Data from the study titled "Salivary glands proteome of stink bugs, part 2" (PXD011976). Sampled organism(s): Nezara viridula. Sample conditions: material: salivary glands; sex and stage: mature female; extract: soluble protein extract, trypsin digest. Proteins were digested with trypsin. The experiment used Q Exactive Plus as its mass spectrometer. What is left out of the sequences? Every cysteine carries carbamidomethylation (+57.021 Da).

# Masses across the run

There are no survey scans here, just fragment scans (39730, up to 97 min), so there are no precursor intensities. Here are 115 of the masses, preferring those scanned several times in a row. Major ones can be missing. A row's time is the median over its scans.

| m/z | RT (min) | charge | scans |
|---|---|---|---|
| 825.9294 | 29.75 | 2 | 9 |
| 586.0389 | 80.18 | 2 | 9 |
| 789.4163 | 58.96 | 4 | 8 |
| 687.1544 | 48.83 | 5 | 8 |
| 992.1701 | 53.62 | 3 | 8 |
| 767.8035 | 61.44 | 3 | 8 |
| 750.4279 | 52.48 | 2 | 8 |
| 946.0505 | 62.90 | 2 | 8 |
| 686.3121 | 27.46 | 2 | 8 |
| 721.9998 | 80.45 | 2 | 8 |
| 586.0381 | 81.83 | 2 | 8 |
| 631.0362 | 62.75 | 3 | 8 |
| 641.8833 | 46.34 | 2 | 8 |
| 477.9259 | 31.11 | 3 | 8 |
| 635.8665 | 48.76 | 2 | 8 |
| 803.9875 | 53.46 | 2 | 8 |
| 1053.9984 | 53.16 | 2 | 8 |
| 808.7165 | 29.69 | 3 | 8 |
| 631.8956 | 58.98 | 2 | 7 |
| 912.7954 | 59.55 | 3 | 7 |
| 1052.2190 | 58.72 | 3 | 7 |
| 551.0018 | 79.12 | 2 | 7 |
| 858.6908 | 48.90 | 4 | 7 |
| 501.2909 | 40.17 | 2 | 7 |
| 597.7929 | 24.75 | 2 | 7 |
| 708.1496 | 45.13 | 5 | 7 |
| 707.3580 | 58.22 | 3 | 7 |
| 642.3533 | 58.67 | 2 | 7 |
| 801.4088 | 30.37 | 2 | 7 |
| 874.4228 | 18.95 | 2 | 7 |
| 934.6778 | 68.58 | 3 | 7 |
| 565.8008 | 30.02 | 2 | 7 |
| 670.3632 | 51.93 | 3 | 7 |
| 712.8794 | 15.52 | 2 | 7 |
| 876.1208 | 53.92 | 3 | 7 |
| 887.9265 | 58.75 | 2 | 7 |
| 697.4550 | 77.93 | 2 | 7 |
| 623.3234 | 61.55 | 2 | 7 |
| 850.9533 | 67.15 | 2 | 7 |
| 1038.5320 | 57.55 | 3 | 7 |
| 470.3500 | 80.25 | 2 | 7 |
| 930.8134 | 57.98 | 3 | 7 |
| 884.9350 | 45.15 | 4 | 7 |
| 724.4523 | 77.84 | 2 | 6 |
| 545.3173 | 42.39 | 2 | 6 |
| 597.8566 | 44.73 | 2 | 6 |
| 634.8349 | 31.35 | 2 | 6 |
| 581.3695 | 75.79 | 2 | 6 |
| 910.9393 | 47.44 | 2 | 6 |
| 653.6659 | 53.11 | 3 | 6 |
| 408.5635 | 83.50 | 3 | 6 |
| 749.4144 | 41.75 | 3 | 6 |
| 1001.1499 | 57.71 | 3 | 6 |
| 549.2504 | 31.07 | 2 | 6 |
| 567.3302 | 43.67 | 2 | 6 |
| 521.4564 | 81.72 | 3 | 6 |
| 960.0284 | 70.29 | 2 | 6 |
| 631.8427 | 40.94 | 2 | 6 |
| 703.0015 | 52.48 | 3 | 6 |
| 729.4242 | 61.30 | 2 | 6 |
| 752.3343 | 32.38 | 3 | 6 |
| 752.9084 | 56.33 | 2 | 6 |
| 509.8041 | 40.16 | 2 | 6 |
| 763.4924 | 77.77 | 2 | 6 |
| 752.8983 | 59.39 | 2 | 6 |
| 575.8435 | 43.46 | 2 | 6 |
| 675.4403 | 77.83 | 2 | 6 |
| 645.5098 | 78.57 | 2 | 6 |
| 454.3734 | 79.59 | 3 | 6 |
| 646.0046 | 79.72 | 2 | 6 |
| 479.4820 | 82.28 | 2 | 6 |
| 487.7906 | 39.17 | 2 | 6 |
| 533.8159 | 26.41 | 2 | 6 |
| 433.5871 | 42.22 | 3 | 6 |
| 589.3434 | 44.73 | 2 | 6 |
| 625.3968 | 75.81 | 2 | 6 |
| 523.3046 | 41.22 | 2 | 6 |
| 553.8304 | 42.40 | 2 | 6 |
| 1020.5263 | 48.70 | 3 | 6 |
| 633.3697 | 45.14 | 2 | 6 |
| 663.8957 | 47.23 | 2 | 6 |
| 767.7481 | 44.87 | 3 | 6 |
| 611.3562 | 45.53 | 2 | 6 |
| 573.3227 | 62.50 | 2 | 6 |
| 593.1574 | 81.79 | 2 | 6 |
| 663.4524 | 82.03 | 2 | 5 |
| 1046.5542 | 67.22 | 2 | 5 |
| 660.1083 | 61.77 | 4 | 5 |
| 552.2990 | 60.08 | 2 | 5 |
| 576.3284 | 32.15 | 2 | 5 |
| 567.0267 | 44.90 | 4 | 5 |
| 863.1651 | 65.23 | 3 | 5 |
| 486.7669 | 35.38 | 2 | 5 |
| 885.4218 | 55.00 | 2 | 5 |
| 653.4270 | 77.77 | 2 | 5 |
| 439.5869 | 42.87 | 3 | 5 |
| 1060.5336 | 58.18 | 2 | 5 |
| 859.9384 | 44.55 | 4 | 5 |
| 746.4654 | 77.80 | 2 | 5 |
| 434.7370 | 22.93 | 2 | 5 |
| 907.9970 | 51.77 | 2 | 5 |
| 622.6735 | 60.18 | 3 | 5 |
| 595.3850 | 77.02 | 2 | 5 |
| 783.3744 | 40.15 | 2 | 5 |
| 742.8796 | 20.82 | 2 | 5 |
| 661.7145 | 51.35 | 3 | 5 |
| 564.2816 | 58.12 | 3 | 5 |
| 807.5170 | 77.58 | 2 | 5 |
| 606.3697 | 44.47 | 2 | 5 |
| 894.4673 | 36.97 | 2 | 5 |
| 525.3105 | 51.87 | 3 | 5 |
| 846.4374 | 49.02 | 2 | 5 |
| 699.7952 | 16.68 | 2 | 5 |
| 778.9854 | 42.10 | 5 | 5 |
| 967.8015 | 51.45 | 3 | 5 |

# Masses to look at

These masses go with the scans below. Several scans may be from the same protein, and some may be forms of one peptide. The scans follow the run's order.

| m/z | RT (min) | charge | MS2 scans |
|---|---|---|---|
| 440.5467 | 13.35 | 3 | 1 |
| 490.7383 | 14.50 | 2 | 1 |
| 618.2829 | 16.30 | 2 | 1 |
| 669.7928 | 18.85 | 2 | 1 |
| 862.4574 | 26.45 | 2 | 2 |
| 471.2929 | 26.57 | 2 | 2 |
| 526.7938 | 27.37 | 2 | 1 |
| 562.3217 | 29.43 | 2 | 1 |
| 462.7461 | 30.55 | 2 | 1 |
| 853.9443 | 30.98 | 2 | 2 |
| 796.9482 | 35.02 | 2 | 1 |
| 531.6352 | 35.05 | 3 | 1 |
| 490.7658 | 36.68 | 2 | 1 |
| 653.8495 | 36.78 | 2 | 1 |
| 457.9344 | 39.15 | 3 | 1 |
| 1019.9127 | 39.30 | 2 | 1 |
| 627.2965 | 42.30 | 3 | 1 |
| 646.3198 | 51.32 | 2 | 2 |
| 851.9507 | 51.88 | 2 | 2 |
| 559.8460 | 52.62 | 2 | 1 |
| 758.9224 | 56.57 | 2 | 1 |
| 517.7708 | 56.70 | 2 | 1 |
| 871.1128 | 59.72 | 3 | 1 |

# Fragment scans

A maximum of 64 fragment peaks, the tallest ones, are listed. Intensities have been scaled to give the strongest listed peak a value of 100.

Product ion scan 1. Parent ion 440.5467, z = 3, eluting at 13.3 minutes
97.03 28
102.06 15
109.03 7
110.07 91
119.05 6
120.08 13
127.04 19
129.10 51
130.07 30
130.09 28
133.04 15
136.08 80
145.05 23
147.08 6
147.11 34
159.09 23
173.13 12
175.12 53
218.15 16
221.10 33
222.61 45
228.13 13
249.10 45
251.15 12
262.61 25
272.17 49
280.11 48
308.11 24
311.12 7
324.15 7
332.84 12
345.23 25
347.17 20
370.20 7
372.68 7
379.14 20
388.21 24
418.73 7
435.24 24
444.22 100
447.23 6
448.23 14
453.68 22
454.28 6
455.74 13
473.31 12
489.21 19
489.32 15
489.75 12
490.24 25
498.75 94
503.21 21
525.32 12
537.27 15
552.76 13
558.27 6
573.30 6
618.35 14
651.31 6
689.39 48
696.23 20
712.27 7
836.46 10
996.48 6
Fragment assignments: 444.22 y4, 110.07 immonium H, 175.12 y1, 222.61 y4(2+), 388.21 b3, 159.09 immonium W, 347.17 y3, 489.21 int(WSTN), 251.15 b2, 372.68 b6-18(2+), 370.20 b3-18, 558.27 y5
Possible identities:
  LHHWSTNPGDR, probability 0.99

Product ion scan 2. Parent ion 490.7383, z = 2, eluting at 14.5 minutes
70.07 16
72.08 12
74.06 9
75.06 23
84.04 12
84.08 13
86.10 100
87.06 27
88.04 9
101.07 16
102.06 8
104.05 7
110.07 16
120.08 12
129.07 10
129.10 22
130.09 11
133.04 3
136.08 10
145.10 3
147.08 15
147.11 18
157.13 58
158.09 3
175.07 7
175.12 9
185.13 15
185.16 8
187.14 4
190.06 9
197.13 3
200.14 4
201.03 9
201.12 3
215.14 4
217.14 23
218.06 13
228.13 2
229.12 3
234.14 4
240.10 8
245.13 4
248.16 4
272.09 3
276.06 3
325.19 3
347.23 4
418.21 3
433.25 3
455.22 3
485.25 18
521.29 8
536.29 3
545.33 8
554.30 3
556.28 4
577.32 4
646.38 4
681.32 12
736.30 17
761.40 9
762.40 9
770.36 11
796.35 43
Fragment assignments: 86.10 immonium L/I, 157.13 a2, 796.35 y7, 129.10 y1-18, 147.11 y1, 185.13 b2, 84.08 immonium K-17, 681.32 y6, 130.09 y1-17, 88.04 immonium D, 521.29 y5, 347.23 y3, 133.04 immonium C(cam), 455.22 y8(2+)
Possible identities:
  ALDCSSSIK, probability 0.90

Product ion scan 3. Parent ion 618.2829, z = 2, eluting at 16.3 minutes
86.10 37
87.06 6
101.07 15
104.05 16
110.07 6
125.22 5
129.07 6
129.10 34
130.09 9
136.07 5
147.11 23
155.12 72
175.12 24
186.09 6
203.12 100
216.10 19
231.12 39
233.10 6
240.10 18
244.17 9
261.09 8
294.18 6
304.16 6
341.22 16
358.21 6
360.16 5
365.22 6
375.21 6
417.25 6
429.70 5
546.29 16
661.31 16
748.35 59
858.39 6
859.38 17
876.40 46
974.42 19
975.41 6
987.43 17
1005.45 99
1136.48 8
Fragment assignments: 203.12 a2, 1005.45 y8, 748.35 y6, 876.40 y7, 231.12 b2, 86.10 immonium L/I, 175.12 y1, 216.10 int(QS), 987.43 y8-18, 859.38 y7-17, 546.29 y4, 104.05 immonium M, 661.31 y5, 101.07 immonium Q, 1136.48 y9, 261.09 int(ME), 304.16 y2, 417.25 y3, 233.10 int(ME-28), 858.39 y7-18, 429.70 y7-18(2+), 360.16 b3
Possible identities:
  VMEQSDEIER, probability 0.99

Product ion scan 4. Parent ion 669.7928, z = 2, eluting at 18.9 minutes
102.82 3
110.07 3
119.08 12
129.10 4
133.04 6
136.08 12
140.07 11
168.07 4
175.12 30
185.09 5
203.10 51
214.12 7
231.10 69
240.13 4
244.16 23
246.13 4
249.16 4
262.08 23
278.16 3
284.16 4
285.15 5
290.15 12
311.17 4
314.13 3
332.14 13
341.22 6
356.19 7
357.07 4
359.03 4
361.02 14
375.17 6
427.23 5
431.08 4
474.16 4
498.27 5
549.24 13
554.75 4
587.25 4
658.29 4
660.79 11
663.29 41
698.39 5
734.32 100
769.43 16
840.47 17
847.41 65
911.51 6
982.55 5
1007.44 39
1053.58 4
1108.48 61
Fragment assignments: 734.32 y6, 231.10 b2, 847.41 y7, 1108.48 y9, 203.10 a2, 663.29 y5, 1007.44 y8, 175.12 y1, 262.08 int(TC), 332.14 b3, 549.24 y4, 290.15 y2, 660.79 prec-18(2+), 375.17 int(TCL), 133.04 immonium C(cam), 554.75 y9(2+), 587.25 b5-18, 474.16 b4-18, 314.13 b3-18
Possible identities:
  TETCLANCVDR, probability 0.99

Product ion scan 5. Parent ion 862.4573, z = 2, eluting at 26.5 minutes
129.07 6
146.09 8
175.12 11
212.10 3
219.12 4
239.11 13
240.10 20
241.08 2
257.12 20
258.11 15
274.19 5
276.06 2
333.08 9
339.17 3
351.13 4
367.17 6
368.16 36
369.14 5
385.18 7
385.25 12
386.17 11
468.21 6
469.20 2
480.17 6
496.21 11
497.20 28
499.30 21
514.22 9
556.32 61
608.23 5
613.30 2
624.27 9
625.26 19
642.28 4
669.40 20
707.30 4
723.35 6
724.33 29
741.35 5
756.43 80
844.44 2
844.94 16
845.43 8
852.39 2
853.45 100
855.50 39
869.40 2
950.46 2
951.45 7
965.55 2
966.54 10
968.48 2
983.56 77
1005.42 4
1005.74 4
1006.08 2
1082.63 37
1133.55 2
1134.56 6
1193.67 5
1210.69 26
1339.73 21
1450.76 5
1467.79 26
Fragment assignments: 853.45 prec-18(2+), 756.43 y7, 983.56 y9, 556.32 y5, 855.50 y8, 1082.63 y10, 368.16 b3-17, 724.33 b6-17, 497.20 b4-17, 1210.69 y11, 1467.79 y13, 499.30 y4, 1339.73 y12, 669.40 y6, 257.12 b2, 240.10 b2-17, 625.26 b5-17, 258.11 int(QE), 239.11 b2-18, 175.12 y1, 386.17 int(QQE), 496.21 b4-18, 966.54 y9-17, 514.22 b4, 624.27 b5-18, 385.18 b3, 951.45 b8-17, 367.17 b3-18, 723.35 b6-18, 1193.67 y11-17, 741.35 b6, 274.19 y2, 1450.76 y13-17, 642.28 b5, 965.55 y9-18, 968.48 b8, 950.46 b8-18
Possible identities:
  QQQEQVQVSLGPQVR, probability 0.99

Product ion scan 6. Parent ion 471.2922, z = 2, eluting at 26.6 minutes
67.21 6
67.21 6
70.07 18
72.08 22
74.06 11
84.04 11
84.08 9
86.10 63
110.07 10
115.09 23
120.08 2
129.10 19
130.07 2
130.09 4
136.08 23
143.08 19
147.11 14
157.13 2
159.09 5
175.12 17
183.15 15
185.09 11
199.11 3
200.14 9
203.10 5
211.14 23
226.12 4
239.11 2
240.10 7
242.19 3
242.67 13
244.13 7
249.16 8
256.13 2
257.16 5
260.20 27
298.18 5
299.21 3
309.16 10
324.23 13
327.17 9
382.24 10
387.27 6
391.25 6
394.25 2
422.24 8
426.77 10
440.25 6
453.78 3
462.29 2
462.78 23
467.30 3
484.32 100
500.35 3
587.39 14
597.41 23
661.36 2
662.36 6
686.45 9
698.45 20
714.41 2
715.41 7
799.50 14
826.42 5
Fragment assignments: 484.32 y4, 86.10 immonium L/I, 597.41 y5, 115.09 a2, 462.78 prec-17(2+), 211.14 int(LP), 72.08 immonium V, 698.45 y6, 143.08 b2, 70.07 immonium P, 175.12 y1, 183.15 int(LP-28), 799.50 y7, 324.23 int(LPI), 242.67 y4(2+), 185.09 int(TT-18), 74.06 immonium T, 426.77 y8-18(2+), 327.17 b4-18, 244.13 b3, 387.27 y3, 440.25 b5-18, 391.25 y7-18(2+), 203.10 int(TT), 257.16 y2-17, 226.12 b3-18, 299.21 y5(2+), 467.30 y4-17, 462.29 prec-18(2+)
Possible identities:
  AATTLPIVR, probability 0.99

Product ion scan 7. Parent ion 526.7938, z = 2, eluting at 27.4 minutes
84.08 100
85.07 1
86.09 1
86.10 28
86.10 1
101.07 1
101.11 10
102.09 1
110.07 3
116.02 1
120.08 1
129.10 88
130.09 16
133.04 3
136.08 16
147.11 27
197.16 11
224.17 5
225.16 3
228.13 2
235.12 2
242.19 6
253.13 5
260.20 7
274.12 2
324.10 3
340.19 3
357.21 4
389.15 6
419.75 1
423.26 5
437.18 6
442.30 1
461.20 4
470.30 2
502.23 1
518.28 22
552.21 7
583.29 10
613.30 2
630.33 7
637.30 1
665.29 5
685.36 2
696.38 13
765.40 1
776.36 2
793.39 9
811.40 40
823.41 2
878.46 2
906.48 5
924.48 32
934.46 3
Fragment assignments: 84.08 immonium K-17, 129.10 y1-18, 811.40 y6, 924.48 y7, 86.10 immonium L/I, 147.11 y1, 518.28 prec-17(2+), 130.09 y1-17, 136.08 immonium Y, 696.38 y5, 101.11 a1, 793.39 b6, 260.20 y2, 552.21 int(DYIC), 437.18 int(YIC), 242.19 b2, 224.17 b2-18, 906.48 b7, 357.21 b3, 225.16 b2-17, 340.19 b3-17, 133.04 immonium C(cam), 776.36 b6-17, 274.12 int(IC), 765.40 a6
Possible identities:
  KIDYICLK, probability 0.90
  KIDIYCLK, probability 0.05
These differ by one swap of neighbours.

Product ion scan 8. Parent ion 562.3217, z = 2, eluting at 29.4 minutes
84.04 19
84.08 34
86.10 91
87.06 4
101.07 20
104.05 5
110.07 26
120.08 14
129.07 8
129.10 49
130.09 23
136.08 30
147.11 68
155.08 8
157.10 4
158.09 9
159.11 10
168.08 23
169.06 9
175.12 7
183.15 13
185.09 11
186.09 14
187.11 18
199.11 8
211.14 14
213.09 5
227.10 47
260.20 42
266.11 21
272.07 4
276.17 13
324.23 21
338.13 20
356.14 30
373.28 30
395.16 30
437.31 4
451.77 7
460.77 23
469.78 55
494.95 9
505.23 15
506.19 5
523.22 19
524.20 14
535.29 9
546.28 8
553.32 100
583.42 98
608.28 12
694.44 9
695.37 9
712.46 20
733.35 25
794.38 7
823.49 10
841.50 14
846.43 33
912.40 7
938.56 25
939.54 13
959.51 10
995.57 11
Fragment assignments: 553.32 prec-18(2+), 583.42 y5, 86.10 immonium L/I, 147.11 y1, 469.78 y8(2+), 129.10 y1-18, 227.10 int(PE), 260.20 y2, 84.08 immonium K-17, 846.43 b8-18, 395.16 b4-17, 356.14 int(PEE), 373.28 y3, 938.56 y8, 733.35 b7-18, 130.09 y1-17, 168.08 b2-18, 460.77 y8-18(2+), 266.11 b3-17, 324.23 int(PIL), 338.13 int(PEE-18), 101.07 a1, 712.46 y6, 84.04 immonium E-18, 523.22 b5-18, 524.20 b5-17, 841.50 y7, 211.14 int(PI), 186.09 b2, 183.15 int(PI-28), 995.57 y9, 959.51 b9-18, 823.49 y7-18, 158.09 a2, 694.44 y6-18, 169.06 b2-17, 155.08 int(GP), 199.11 int(PE-28), 437.31 int(PILL)
Possible identities:
  QGPEEPILLK, probability 0.99

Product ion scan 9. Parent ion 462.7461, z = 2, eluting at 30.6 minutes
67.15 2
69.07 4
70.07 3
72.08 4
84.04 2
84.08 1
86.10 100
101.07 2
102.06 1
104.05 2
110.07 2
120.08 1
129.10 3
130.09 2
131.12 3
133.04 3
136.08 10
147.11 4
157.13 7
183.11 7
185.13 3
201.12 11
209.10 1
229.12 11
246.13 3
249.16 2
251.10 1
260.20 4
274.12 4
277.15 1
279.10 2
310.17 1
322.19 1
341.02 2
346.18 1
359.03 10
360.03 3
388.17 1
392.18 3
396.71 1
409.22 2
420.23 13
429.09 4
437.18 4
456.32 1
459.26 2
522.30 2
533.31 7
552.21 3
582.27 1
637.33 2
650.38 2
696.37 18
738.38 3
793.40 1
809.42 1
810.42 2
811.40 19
Relative to scan 7, this peptide measures about 128.10 Da lighter. The peaks in common include scan 7's y1, y2, y5 and y6. Moved by the same mass: that scan's b3 to 229.12 (b2 here).
Fragment assignments: 86.10 immonium L/I, 811.40 y6, 696.37 y5, 420.23 y3, 201.12 a2, 229.12 b2, 136.08 immonium Y, 533.31 y4, 274.12 int(IC), 437.18 int(YIC), 147.11 y1, 260.20 y2, 392.18 b3, 133.04 immonium C(cam), 129.10 y1-18, 246.13 int(IC-28), 552.21 int(DYIC), 249.16 int(YI-28), 279.10 int(DY), 130.09 y1-17, 84.08 immonium K-17, 251.10 int(DY-28), 277.15 int(YI), 793.40 y6-18
Possible identities:
  IDYICLK, probability 0.99

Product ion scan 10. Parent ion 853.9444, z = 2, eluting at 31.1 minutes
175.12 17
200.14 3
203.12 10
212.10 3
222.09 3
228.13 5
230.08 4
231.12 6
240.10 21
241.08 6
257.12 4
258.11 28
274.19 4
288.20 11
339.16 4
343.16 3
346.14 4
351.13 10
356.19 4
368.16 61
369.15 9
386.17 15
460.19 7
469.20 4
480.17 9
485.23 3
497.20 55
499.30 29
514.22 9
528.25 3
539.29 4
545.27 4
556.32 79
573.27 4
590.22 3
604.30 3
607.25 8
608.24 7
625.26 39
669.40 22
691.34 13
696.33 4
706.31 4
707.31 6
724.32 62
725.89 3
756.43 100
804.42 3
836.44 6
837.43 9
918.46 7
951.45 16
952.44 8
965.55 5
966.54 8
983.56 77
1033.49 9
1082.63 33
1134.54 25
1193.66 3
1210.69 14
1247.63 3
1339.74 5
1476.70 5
Against scan 5, the neutral mass is about 17.03 Da lighter. Recurring here: that scan's y4, y5, y6, y7, y9, y10, y11 and y12. Moved by the same mass: that scan's b2 to 240.10, b3 to 368.16, b4 to 497.20, b5 to 625.26, b6 to 724.32.
Fragment assignments: 756.43 y7, 556.32 y5, 983.56 y9, 724.32 b6, 368.16 b3, 497.20 b4, 625.26 b5, 1082.63 y10, 499.30 y4, 258.11 int(QE), 1134.54 b10-17, 669.40 y6, 240.10 b2, 175.12 y1, 951.45 b8, 386.17 int(QQE), 1210.69 y11, 351.13 b3-17, 514.22 int(QQEQ), 480.17 b4-17, 966.54 y9-17, 607.25 b5-18, 608.24 b5-17, 1339.74 y12, 965.55 y9-18, 228.13 int(QV), 706.31 b6-18, 356.19 int(QVQ), 539.29 y5-17, 469.20 a4, 257.12 int(QQ), 696.33 a6, 274.19 y2, 1193.66 y11-17, 212.10 a2, 485.23 int(QEQV), 222.09 b2-18, 200.14 int(QV-28), 725.89 y13-17(2+)
Possible identities:
  (pyro)-QQQEQVQVSLGPQVR, probability 0.99

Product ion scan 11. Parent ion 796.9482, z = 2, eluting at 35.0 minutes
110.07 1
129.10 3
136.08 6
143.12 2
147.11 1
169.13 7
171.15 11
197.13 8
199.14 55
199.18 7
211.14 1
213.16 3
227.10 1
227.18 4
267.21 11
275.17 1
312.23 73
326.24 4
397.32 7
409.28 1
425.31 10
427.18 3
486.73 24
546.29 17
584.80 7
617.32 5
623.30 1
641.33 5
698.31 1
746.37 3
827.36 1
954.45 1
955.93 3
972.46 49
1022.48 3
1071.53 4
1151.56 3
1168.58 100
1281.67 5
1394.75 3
Fragment assignments: 1168.58 y11, 312.23 b3, 199.14 b2, 972.46 y9, 486.73 y9(2+), 546.29 y5, 171.15 a2, 425.31 b4, 197.13 int(PV), 199.18 int(II-28), 397.32 a4, 584.80 y11(2+), 169.13 int(PV-28), 641.33 y12(2+), 1281.67 y12, 617.32 y6, 227.18 int(II), 1071.53 y10, 326.24 int(VII), 213.16 int(VI), 746.37 y7, 1394.75 y13, 129.10 y1-18, 427.18 int(PEEA), 1151.56 y11-17, 147.11 y1, 623.30 int(PVPEEA), 275.17 y2, 211.14 int(IP), 954.45 y9-18, 227.10 int(PE)
Possible identities:
  VVIIPVPEEAPSSQK, probability 0.99

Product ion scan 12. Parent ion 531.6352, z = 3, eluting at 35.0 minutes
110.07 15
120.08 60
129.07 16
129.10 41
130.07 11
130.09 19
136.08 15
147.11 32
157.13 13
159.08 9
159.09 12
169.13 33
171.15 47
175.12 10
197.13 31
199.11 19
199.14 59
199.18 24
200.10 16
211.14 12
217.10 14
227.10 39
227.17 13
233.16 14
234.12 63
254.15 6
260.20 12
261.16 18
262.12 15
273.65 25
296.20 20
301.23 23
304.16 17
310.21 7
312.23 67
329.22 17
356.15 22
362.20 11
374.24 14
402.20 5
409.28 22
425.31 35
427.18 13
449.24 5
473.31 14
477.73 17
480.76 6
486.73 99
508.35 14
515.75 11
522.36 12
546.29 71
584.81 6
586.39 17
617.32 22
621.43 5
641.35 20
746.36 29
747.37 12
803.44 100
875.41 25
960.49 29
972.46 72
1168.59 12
The same neutral mass as scan 11, in a different charge state and at about the same time. The peaks in common include scan 11's b4, y1, y5, y6, y7, y9, y9(2+) and y11.
Fragment assignments: 486.73 y9(2+), 972.46 y9, 546.29 y5, 312.23 b3, 199.14 b2, 171.15 a2, 129.10 y1-18, 227.10 int(PE), 425.31 b4, 169.13 int(PV-28), 147.11 y1, 197.13 int(PV), 746.36 y7, 273.65 y5(2+), 875.41 y8, 199.18 int(II-28), 356.15 int(PEE), 617.32 y6, 130.09 y1-17, 199.11 int(PE-28), 477.73 y9-18(2+), 427.18 int(PEEA), 227.17 int(II), 522.36 b5, 211.14 int(IP), 1168.59 y11, 362.20 y3, 310.21 int(IPV), 449.24 y4, 621.43 b6
Possible identities:
  VVIIPVPEEAPSSQK, probability 0.99

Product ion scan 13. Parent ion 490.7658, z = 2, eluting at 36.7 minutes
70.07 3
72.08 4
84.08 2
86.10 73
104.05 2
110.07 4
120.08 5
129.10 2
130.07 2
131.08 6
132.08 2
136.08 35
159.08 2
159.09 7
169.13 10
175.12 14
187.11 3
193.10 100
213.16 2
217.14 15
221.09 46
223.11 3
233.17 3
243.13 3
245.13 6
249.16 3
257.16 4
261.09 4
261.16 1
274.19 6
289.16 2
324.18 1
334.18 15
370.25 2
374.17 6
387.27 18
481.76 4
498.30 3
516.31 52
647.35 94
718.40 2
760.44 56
Fragment assignments: -
Possible identities: no peptide assigned

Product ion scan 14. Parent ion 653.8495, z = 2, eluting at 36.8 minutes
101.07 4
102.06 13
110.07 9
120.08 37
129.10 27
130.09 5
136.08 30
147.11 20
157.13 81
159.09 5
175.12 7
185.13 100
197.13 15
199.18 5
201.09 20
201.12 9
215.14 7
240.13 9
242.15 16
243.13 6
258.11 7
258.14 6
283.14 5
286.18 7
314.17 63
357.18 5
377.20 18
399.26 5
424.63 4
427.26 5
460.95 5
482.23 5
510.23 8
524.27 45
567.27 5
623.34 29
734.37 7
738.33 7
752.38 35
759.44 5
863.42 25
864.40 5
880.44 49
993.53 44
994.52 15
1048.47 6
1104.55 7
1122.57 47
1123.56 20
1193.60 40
Fragment assignments: 185.13 b2, 157.13 a2, 314.17 b3, 880.44 y7, 1122.57 y9, 524.27 y4, 993.53 y8, 1193.60 y10, 120.08 immonium F, 752.38 y6, 623.34 y5, 129.10 y1-18, 863.42 y7-17, 201.09 int(AE), 147.11 y1, 377.20 y3, 242.15 int(LQ), 102.06 immonium E, 258.11 int(QE), 734.37 y6-18, 286.18 a3, 1104.55 y9-18, 215.14 int(EL-28), 258.14 y2-18, 243.13 int(EL), 427.26 b4, 130.09 y1-17, 399.26 a4, 357.18 int(QEV), 101.07 immonium Q
Possible identities:
  IAELQEVFTEK, probability 0.99

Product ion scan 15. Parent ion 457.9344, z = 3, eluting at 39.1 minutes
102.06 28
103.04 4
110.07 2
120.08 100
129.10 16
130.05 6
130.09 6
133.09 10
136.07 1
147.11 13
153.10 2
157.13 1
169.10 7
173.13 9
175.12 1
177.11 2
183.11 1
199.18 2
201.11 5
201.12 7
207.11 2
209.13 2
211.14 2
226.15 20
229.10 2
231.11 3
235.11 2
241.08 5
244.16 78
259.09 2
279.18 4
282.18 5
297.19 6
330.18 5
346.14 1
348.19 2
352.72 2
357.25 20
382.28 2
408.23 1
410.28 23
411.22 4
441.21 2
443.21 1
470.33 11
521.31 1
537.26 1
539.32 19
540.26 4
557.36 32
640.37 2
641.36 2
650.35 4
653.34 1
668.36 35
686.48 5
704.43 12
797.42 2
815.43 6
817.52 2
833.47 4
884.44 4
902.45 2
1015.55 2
Fragment assignments: 120.08 immonium F, 244.16 y2, 668.36 b6, 557.36 y5, 102.06 immonium E, 410.28 b4, 226.15 b2, 357.25 y3, 539.32 b5, 129.10 y1-18, 147.11 y1, 704.43 y6, 470.33 y4, 173.13 int(SL-28), 169.10 int(PA), 201.12 int(SL), 815.43 b7, 130.09 y1-17, 297.19 b3, 282.18 int(PAI), 241.08 int(EE-18), 330.18 int(FSL-18), 411.22 int(PAIE), 279.18 y5(2+), 650.35 b6-18, 884.44 b8-18, 833.47 y7, 902.45 b8, 259.09 int(EE), 352.72 y6(2+), 348.19 int(FSL), 797.42 b7-18, 209.13 b2-17, 382.28 a4, 211.14 int(LP), 207.11 int(FS-28), 235.11 int(FS), 1015.55 b9, 443.21 int(AIEE), 521.31 b5-18, 183.11 int(SL-18)
Possible identities:
  KPAIEEFSLLPK, probability 0.99

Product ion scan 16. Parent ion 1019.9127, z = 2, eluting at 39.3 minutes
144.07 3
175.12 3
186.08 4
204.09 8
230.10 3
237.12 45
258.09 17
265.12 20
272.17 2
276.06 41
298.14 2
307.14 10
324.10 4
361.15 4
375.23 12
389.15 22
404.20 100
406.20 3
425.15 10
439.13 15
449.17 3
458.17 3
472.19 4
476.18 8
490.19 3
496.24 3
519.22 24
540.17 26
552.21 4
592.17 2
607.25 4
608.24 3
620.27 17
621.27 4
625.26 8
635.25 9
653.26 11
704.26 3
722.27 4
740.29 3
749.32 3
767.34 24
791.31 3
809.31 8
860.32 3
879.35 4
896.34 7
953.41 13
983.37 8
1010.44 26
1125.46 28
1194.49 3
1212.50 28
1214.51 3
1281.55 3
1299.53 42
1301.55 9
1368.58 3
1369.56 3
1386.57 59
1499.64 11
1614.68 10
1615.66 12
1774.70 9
Fragment assignments: 404.20 y3, 1386.57 y12, 237.12 a2, 1299.53 y11, 276.06 int(CD), 1212.50 y10, 1125.46 y9, 1010.44 y8, 540.17 b4, 767.34 y6, 519.22 y4, 389.15 int(CDL), 265.12 b2, 620.27 y5, 258.09 int(PC), 439.13 int(YCD), 953.41 y7, 1499.64 y13, 653.26 b5, 1614.68 y14, 425.15 b3, 307.14 y2, 1774.70 y15, 635.25 b5-18, 625.26 a5, 809.31 b7-18, 476.18 int(CDLS), 896.34 b8-18, 722.27 b6-18, 552.21 int(YCDL), 879.35 y15-17(2+), 324.10 int(YC), 740.29 b6, 1194.49 y10-18, 230.10 int(PC-28)
Possible identities:
  TYCDLSSSN(deam)GWFTDPCK, probability 0.99

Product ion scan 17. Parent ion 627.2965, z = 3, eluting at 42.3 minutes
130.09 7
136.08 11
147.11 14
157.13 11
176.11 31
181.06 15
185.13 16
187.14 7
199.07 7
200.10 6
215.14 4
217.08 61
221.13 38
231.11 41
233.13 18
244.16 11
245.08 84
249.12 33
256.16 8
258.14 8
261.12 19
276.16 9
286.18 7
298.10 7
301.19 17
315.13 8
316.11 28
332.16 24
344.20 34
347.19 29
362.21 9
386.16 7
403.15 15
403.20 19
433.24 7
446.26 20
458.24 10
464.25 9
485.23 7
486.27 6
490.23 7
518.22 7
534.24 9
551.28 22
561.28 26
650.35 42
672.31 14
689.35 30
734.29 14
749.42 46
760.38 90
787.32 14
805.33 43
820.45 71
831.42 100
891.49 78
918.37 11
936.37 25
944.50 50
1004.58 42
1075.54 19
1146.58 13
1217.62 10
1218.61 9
Fragment assignments: 831.42 y8, 760.38 y7, 245.08 b2, 217.08 a2, 944.50 y9, 805.33 b8, 689.35 y6, 347.19 y3, 316.11 b3, 561.28 y5, 936.37 b9, 332.16 int(PYA), 446.26 y4, 1075.54 y10, 403.20 int(PYAA), 261.12 int(PY), 233.13 int(PY-28), 185.13 int(LA), 672.31 y6-17, 147.11 y1, 787.32 b8-18, 1146.58 y11, 918.37 b9-18, 157.13 int(LA-28), 136.08 immonium Y, 1217.62 y12, 534.24 int(PYAAM), 276.16 y2, 315.13 int(AQD), 256.16 int(LAA), 258.14 y2-18, 298.10 b3-18, 130.09 y1-17, 386.16 int(AAQD), 200.10 int(AQ)
Possible identities:
  DEASPYAAMLAAQDVAEK, probability 0.99
Apparently also in the isolation window: FTLAAVVSYGPK [z=2] - 244.16 y2, 249.12 b2, 301.19 y3, 362.21 b3, 433.24 b4, 464.25 y4, 551.28 y5, 650.35 y6, 749.42 y7, 820.45 y8, 891.49 y9, 1004.58 y10

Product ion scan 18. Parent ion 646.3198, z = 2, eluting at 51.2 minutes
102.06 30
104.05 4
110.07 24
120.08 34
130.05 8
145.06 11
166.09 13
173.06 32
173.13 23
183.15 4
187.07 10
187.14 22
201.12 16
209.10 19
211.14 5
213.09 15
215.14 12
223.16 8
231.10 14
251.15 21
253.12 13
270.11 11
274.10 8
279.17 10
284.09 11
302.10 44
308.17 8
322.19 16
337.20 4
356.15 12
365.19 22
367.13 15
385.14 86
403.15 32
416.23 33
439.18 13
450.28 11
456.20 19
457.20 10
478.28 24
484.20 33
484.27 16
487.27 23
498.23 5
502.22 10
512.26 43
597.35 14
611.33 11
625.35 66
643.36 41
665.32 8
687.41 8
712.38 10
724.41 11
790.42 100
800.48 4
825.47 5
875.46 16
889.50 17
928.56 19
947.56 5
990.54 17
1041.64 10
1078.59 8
Fragment assignments: 790.42 y7, 385.14 b4-18, 302.10 b3, 643.36 y6, 120.08 immonium F, 484.20 b5-18, 416.23 y3, 403.15 b4, 173.06 b2, 102.06 immonium E, 110.07 immonium H, 173.13 int(TV-28), 487.27 y4, 365.19 int(GVAH), 251.15 int(HI), 209.10 int(AH), 889.50 y8, 990.54 y9, 201.12 int(TV), 322.19 int(AHI), 213.09 int(ET-18), 231.10 int(ET), 166.09 y1, 284.09 b3-18, 145.06 a2, 502.22 b5, 187.07 int(GE), 279.17 y2, 274.10 a3, 308.17 int(VAH), 223.16 int(HI-28), 498.23 b10-18(2+)
Possible identities:
  DGETVFGVAHIF, probability 0.99

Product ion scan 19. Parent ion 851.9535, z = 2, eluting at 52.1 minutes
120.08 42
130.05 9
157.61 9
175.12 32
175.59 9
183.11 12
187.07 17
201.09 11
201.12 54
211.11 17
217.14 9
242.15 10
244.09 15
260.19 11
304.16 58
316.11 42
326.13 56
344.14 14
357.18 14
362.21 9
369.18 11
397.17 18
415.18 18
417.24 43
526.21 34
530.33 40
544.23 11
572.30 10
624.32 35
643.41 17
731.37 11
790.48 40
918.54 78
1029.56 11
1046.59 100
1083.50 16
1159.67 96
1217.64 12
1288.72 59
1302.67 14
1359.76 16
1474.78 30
Fragment assignments: 1046.59 y8, 1159.67 y9, 918.54 y7, 1288.72 y10, 304.16 y2, 326.13 b3-18, 201.12 a2, 417.24 y3, 120.08 immonium F, 316.11 int(DAE), 530.33 y4, 790.48 y6, 526.21 b5-18, 175.12 y1, 1474.78 y12, 415.18 b4, 397.17 b4-18, 643.41 y5, 211.11 b2-18, 187.07 int(DA), 1359.76 y11, 344.14 b3, 544.23 b5, 201.09 int(AE), 242.15 int(LQ)
Possible identities:
  EVDAELQQFLLIER, probability 0.99

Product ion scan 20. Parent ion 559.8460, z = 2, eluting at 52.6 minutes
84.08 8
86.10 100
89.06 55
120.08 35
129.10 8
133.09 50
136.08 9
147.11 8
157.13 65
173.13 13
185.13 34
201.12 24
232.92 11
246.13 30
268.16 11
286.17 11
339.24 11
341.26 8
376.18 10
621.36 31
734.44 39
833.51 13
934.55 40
Fragment assignments: 86.10 immonium L/I, 157.13 a2, 934.55 y8, 734.44 y6, 120.08 immonium F, 185.13 b2, 621.36 y5, 201.12 int(TV), 833.51 y7, 173.13 int(TV-28), 286.17 b3, 268.16 b3-18, 376.18 int(LFD), 84.08 immonium K-17, 147.11 y1, 129.10 y1-18
Possible identities:
  ALTVLFDIVK, probability 0.99

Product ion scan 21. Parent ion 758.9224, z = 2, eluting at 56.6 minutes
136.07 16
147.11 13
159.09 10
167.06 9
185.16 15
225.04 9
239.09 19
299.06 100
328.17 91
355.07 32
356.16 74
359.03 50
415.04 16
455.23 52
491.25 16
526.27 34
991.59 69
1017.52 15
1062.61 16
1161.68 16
Fragment assignments: -
Possible identities: unassigned

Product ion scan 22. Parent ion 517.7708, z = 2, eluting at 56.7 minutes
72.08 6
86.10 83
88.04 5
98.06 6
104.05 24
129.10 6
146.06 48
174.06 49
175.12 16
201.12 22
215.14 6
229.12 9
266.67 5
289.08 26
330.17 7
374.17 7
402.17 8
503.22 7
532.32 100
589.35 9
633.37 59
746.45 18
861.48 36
Fragment assignments: 532.32 y4, 86.10 immonium L/I, 633.37 y5, 174.06 b1, 146.06 a1, 861.48 y7, 289.08 b2, 104.05 immonium M, 201.12 int(DL-28), 746.45 y6, 175.12 y1, 229.12 int(DL), 402.17 b3, 374.17 a3, 330.17 int(DLT), 503.22 b4, 215.14 int(LT), 88.04 immonium D, 266.67 y4(2+)
Possible identities:
  (ac)-MDLTPLFR, probability 0.99

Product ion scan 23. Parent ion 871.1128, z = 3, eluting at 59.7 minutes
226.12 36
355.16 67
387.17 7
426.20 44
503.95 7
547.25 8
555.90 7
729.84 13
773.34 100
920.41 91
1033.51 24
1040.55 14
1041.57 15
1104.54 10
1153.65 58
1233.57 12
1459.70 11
Fragment assignments: 773.34 y6, 920.41 y7, 355.16 int(PQE), 1153.65 b10, 426.20 int(PQEA), 226.12 int(PQ), 1040.55 b9, 729.84 y12(2+), 1233.57 y10, 1104.54 y9, 547.25 y4, 387.17 y6(2+)
Possible identities:
  LPYVVNPWALPQEAIFPEDQER, probability 0.90

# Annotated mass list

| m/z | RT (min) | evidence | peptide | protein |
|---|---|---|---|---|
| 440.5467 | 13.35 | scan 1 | LHHWSTNPGDR | Large ribosomal subunit protein bL9m (A0A9P0GY61) |
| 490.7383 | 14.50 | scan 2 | ALDCSSSIK | Metastasis-associated protein MTA3 (A0A9P0EER3) |
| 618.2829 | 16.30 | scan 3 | VMEQSDEIER | Syntaxin-18 (A0A9P0HTC1) |
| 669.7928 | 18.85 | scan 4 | TETCLANCVDR | Mitochondrial import inner membrane translocase subunit (A0A9P0MKQ9) |
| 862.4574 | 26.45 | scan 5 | QQQEQVQVSLGPQVR | 40S ribosomal protein S14 (A0A9P0HS18) |
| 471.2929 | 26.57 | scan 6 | AATTLPIVR | SUEL-type lectin domain-containing protein (A0A9P0HR81) |
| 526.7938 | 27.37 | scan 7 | KIDYICLK | SUEL-type lectin domain-containing protein (A0A9P0HR81) |
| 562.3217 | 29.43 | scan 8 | QGPEEPILLK | SUEL-type lectin domain-containing protein (A0A9P0HR81) |
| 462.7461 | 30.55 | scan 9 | IDYICLK | SUEL-type lectin domain-containing protein (A0A9P0HR81) |
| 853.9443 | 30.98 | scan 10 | (pyro)-QQQEQVQVSLGPQVR | 40S ribosomal protein S14 (A0A9P0HS18) |
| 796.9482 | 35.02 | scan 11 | VVIIPVPEEAPSSQK | SUEL-type lectin domain-containing protein (A0A9P0HR81) |
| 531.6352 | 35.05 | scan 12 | VVIIPVPEEAPSSQK | SUEL-type lectin domain-containing protein (A0A9P0HR81) |
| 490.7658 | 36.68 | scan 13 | unassigned | - |
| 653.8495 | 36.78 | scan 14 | IAELQEVFTEK | Syntaxin-18 (A0A9P0HTC1) |
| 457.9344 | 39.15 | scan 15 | KPAIEEFSLLPK | Mitochondrial glutamate carrier 1 (A0A9P0HGA6) |
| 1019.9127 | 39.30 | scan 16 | TYCDLSSSN(deam)GWFTDPCK | SUEL-type lectin domain-containing protein (A0A9P0HR81) |
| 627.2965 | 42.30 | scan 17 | DEASPYAAMLAAQDVAEK | 40S ribosomal protein S14 (A0A9P0HS18) |
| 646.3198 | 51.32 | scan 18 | DGETVFGVAHIF | 40S ribosomal protein S14 (A0A9P0HS18) |
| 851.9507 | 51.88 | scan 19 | EVDAELQQFLLIER | Mitochondrial import inner membrane translocase subunit (A0A9P0MKQ9) |
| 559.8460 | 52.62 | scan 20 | ALTVLFDIVK | SEC7 domain-containing protein (A0A9P0H985) |
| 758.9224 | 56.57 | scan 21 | unassigned | - |
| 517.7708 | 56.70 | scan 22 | (ac)-MDLTPLFR | Syntaxin-18 (A0A9P0HTC1) |
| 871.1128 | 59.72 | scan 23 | LPYVVNPWALPQEAIFPEDQER | Large ribosomal subunit protein bL9m (A0A9P0GY61) |

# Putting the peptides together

- Scans 1 and 23: 2 peptides of Large ribosomal subunit protein bL9m (NEZAVI_LOCUS1678, A0A9P0GY61). These scans cover residues 231-263 of its 282 residues.
- Scans 3, 14 and 22: 3 peptides of Syntaxin-18 (NEZAVI_LOCUS15076, A0A9P0HTC1). These scans cover residues 1-8 and 251-271 of its 323 residues.
- Scans 4 and 19: 2 peptides of Mitochondrial import inner membrane translocase subunit (NEZAVI_LOCUS7211, A0A9P0MKQ9). These scans cover residues 20-33 and 65-75 of its 98 residues.
- Scans 5, 10, 17 and 18: 3 peptides of 40S ribosomal protein S14 (NEZAVI_LOCUS14656, A0A9P0HS18). These scans cover residues 8-34 and 67-84 of its 151 residues.
- Scans 6, 7, 8, 9, 11, 12 and 16: 6 peptides of SUEL-type lectin domain-containing protein (NEZAVI_LOCUS14678, A0A9P0HR81). These scans cover residues 247-255, 262-278, 285-292, 298-307 and 847-861 of its 997 residues.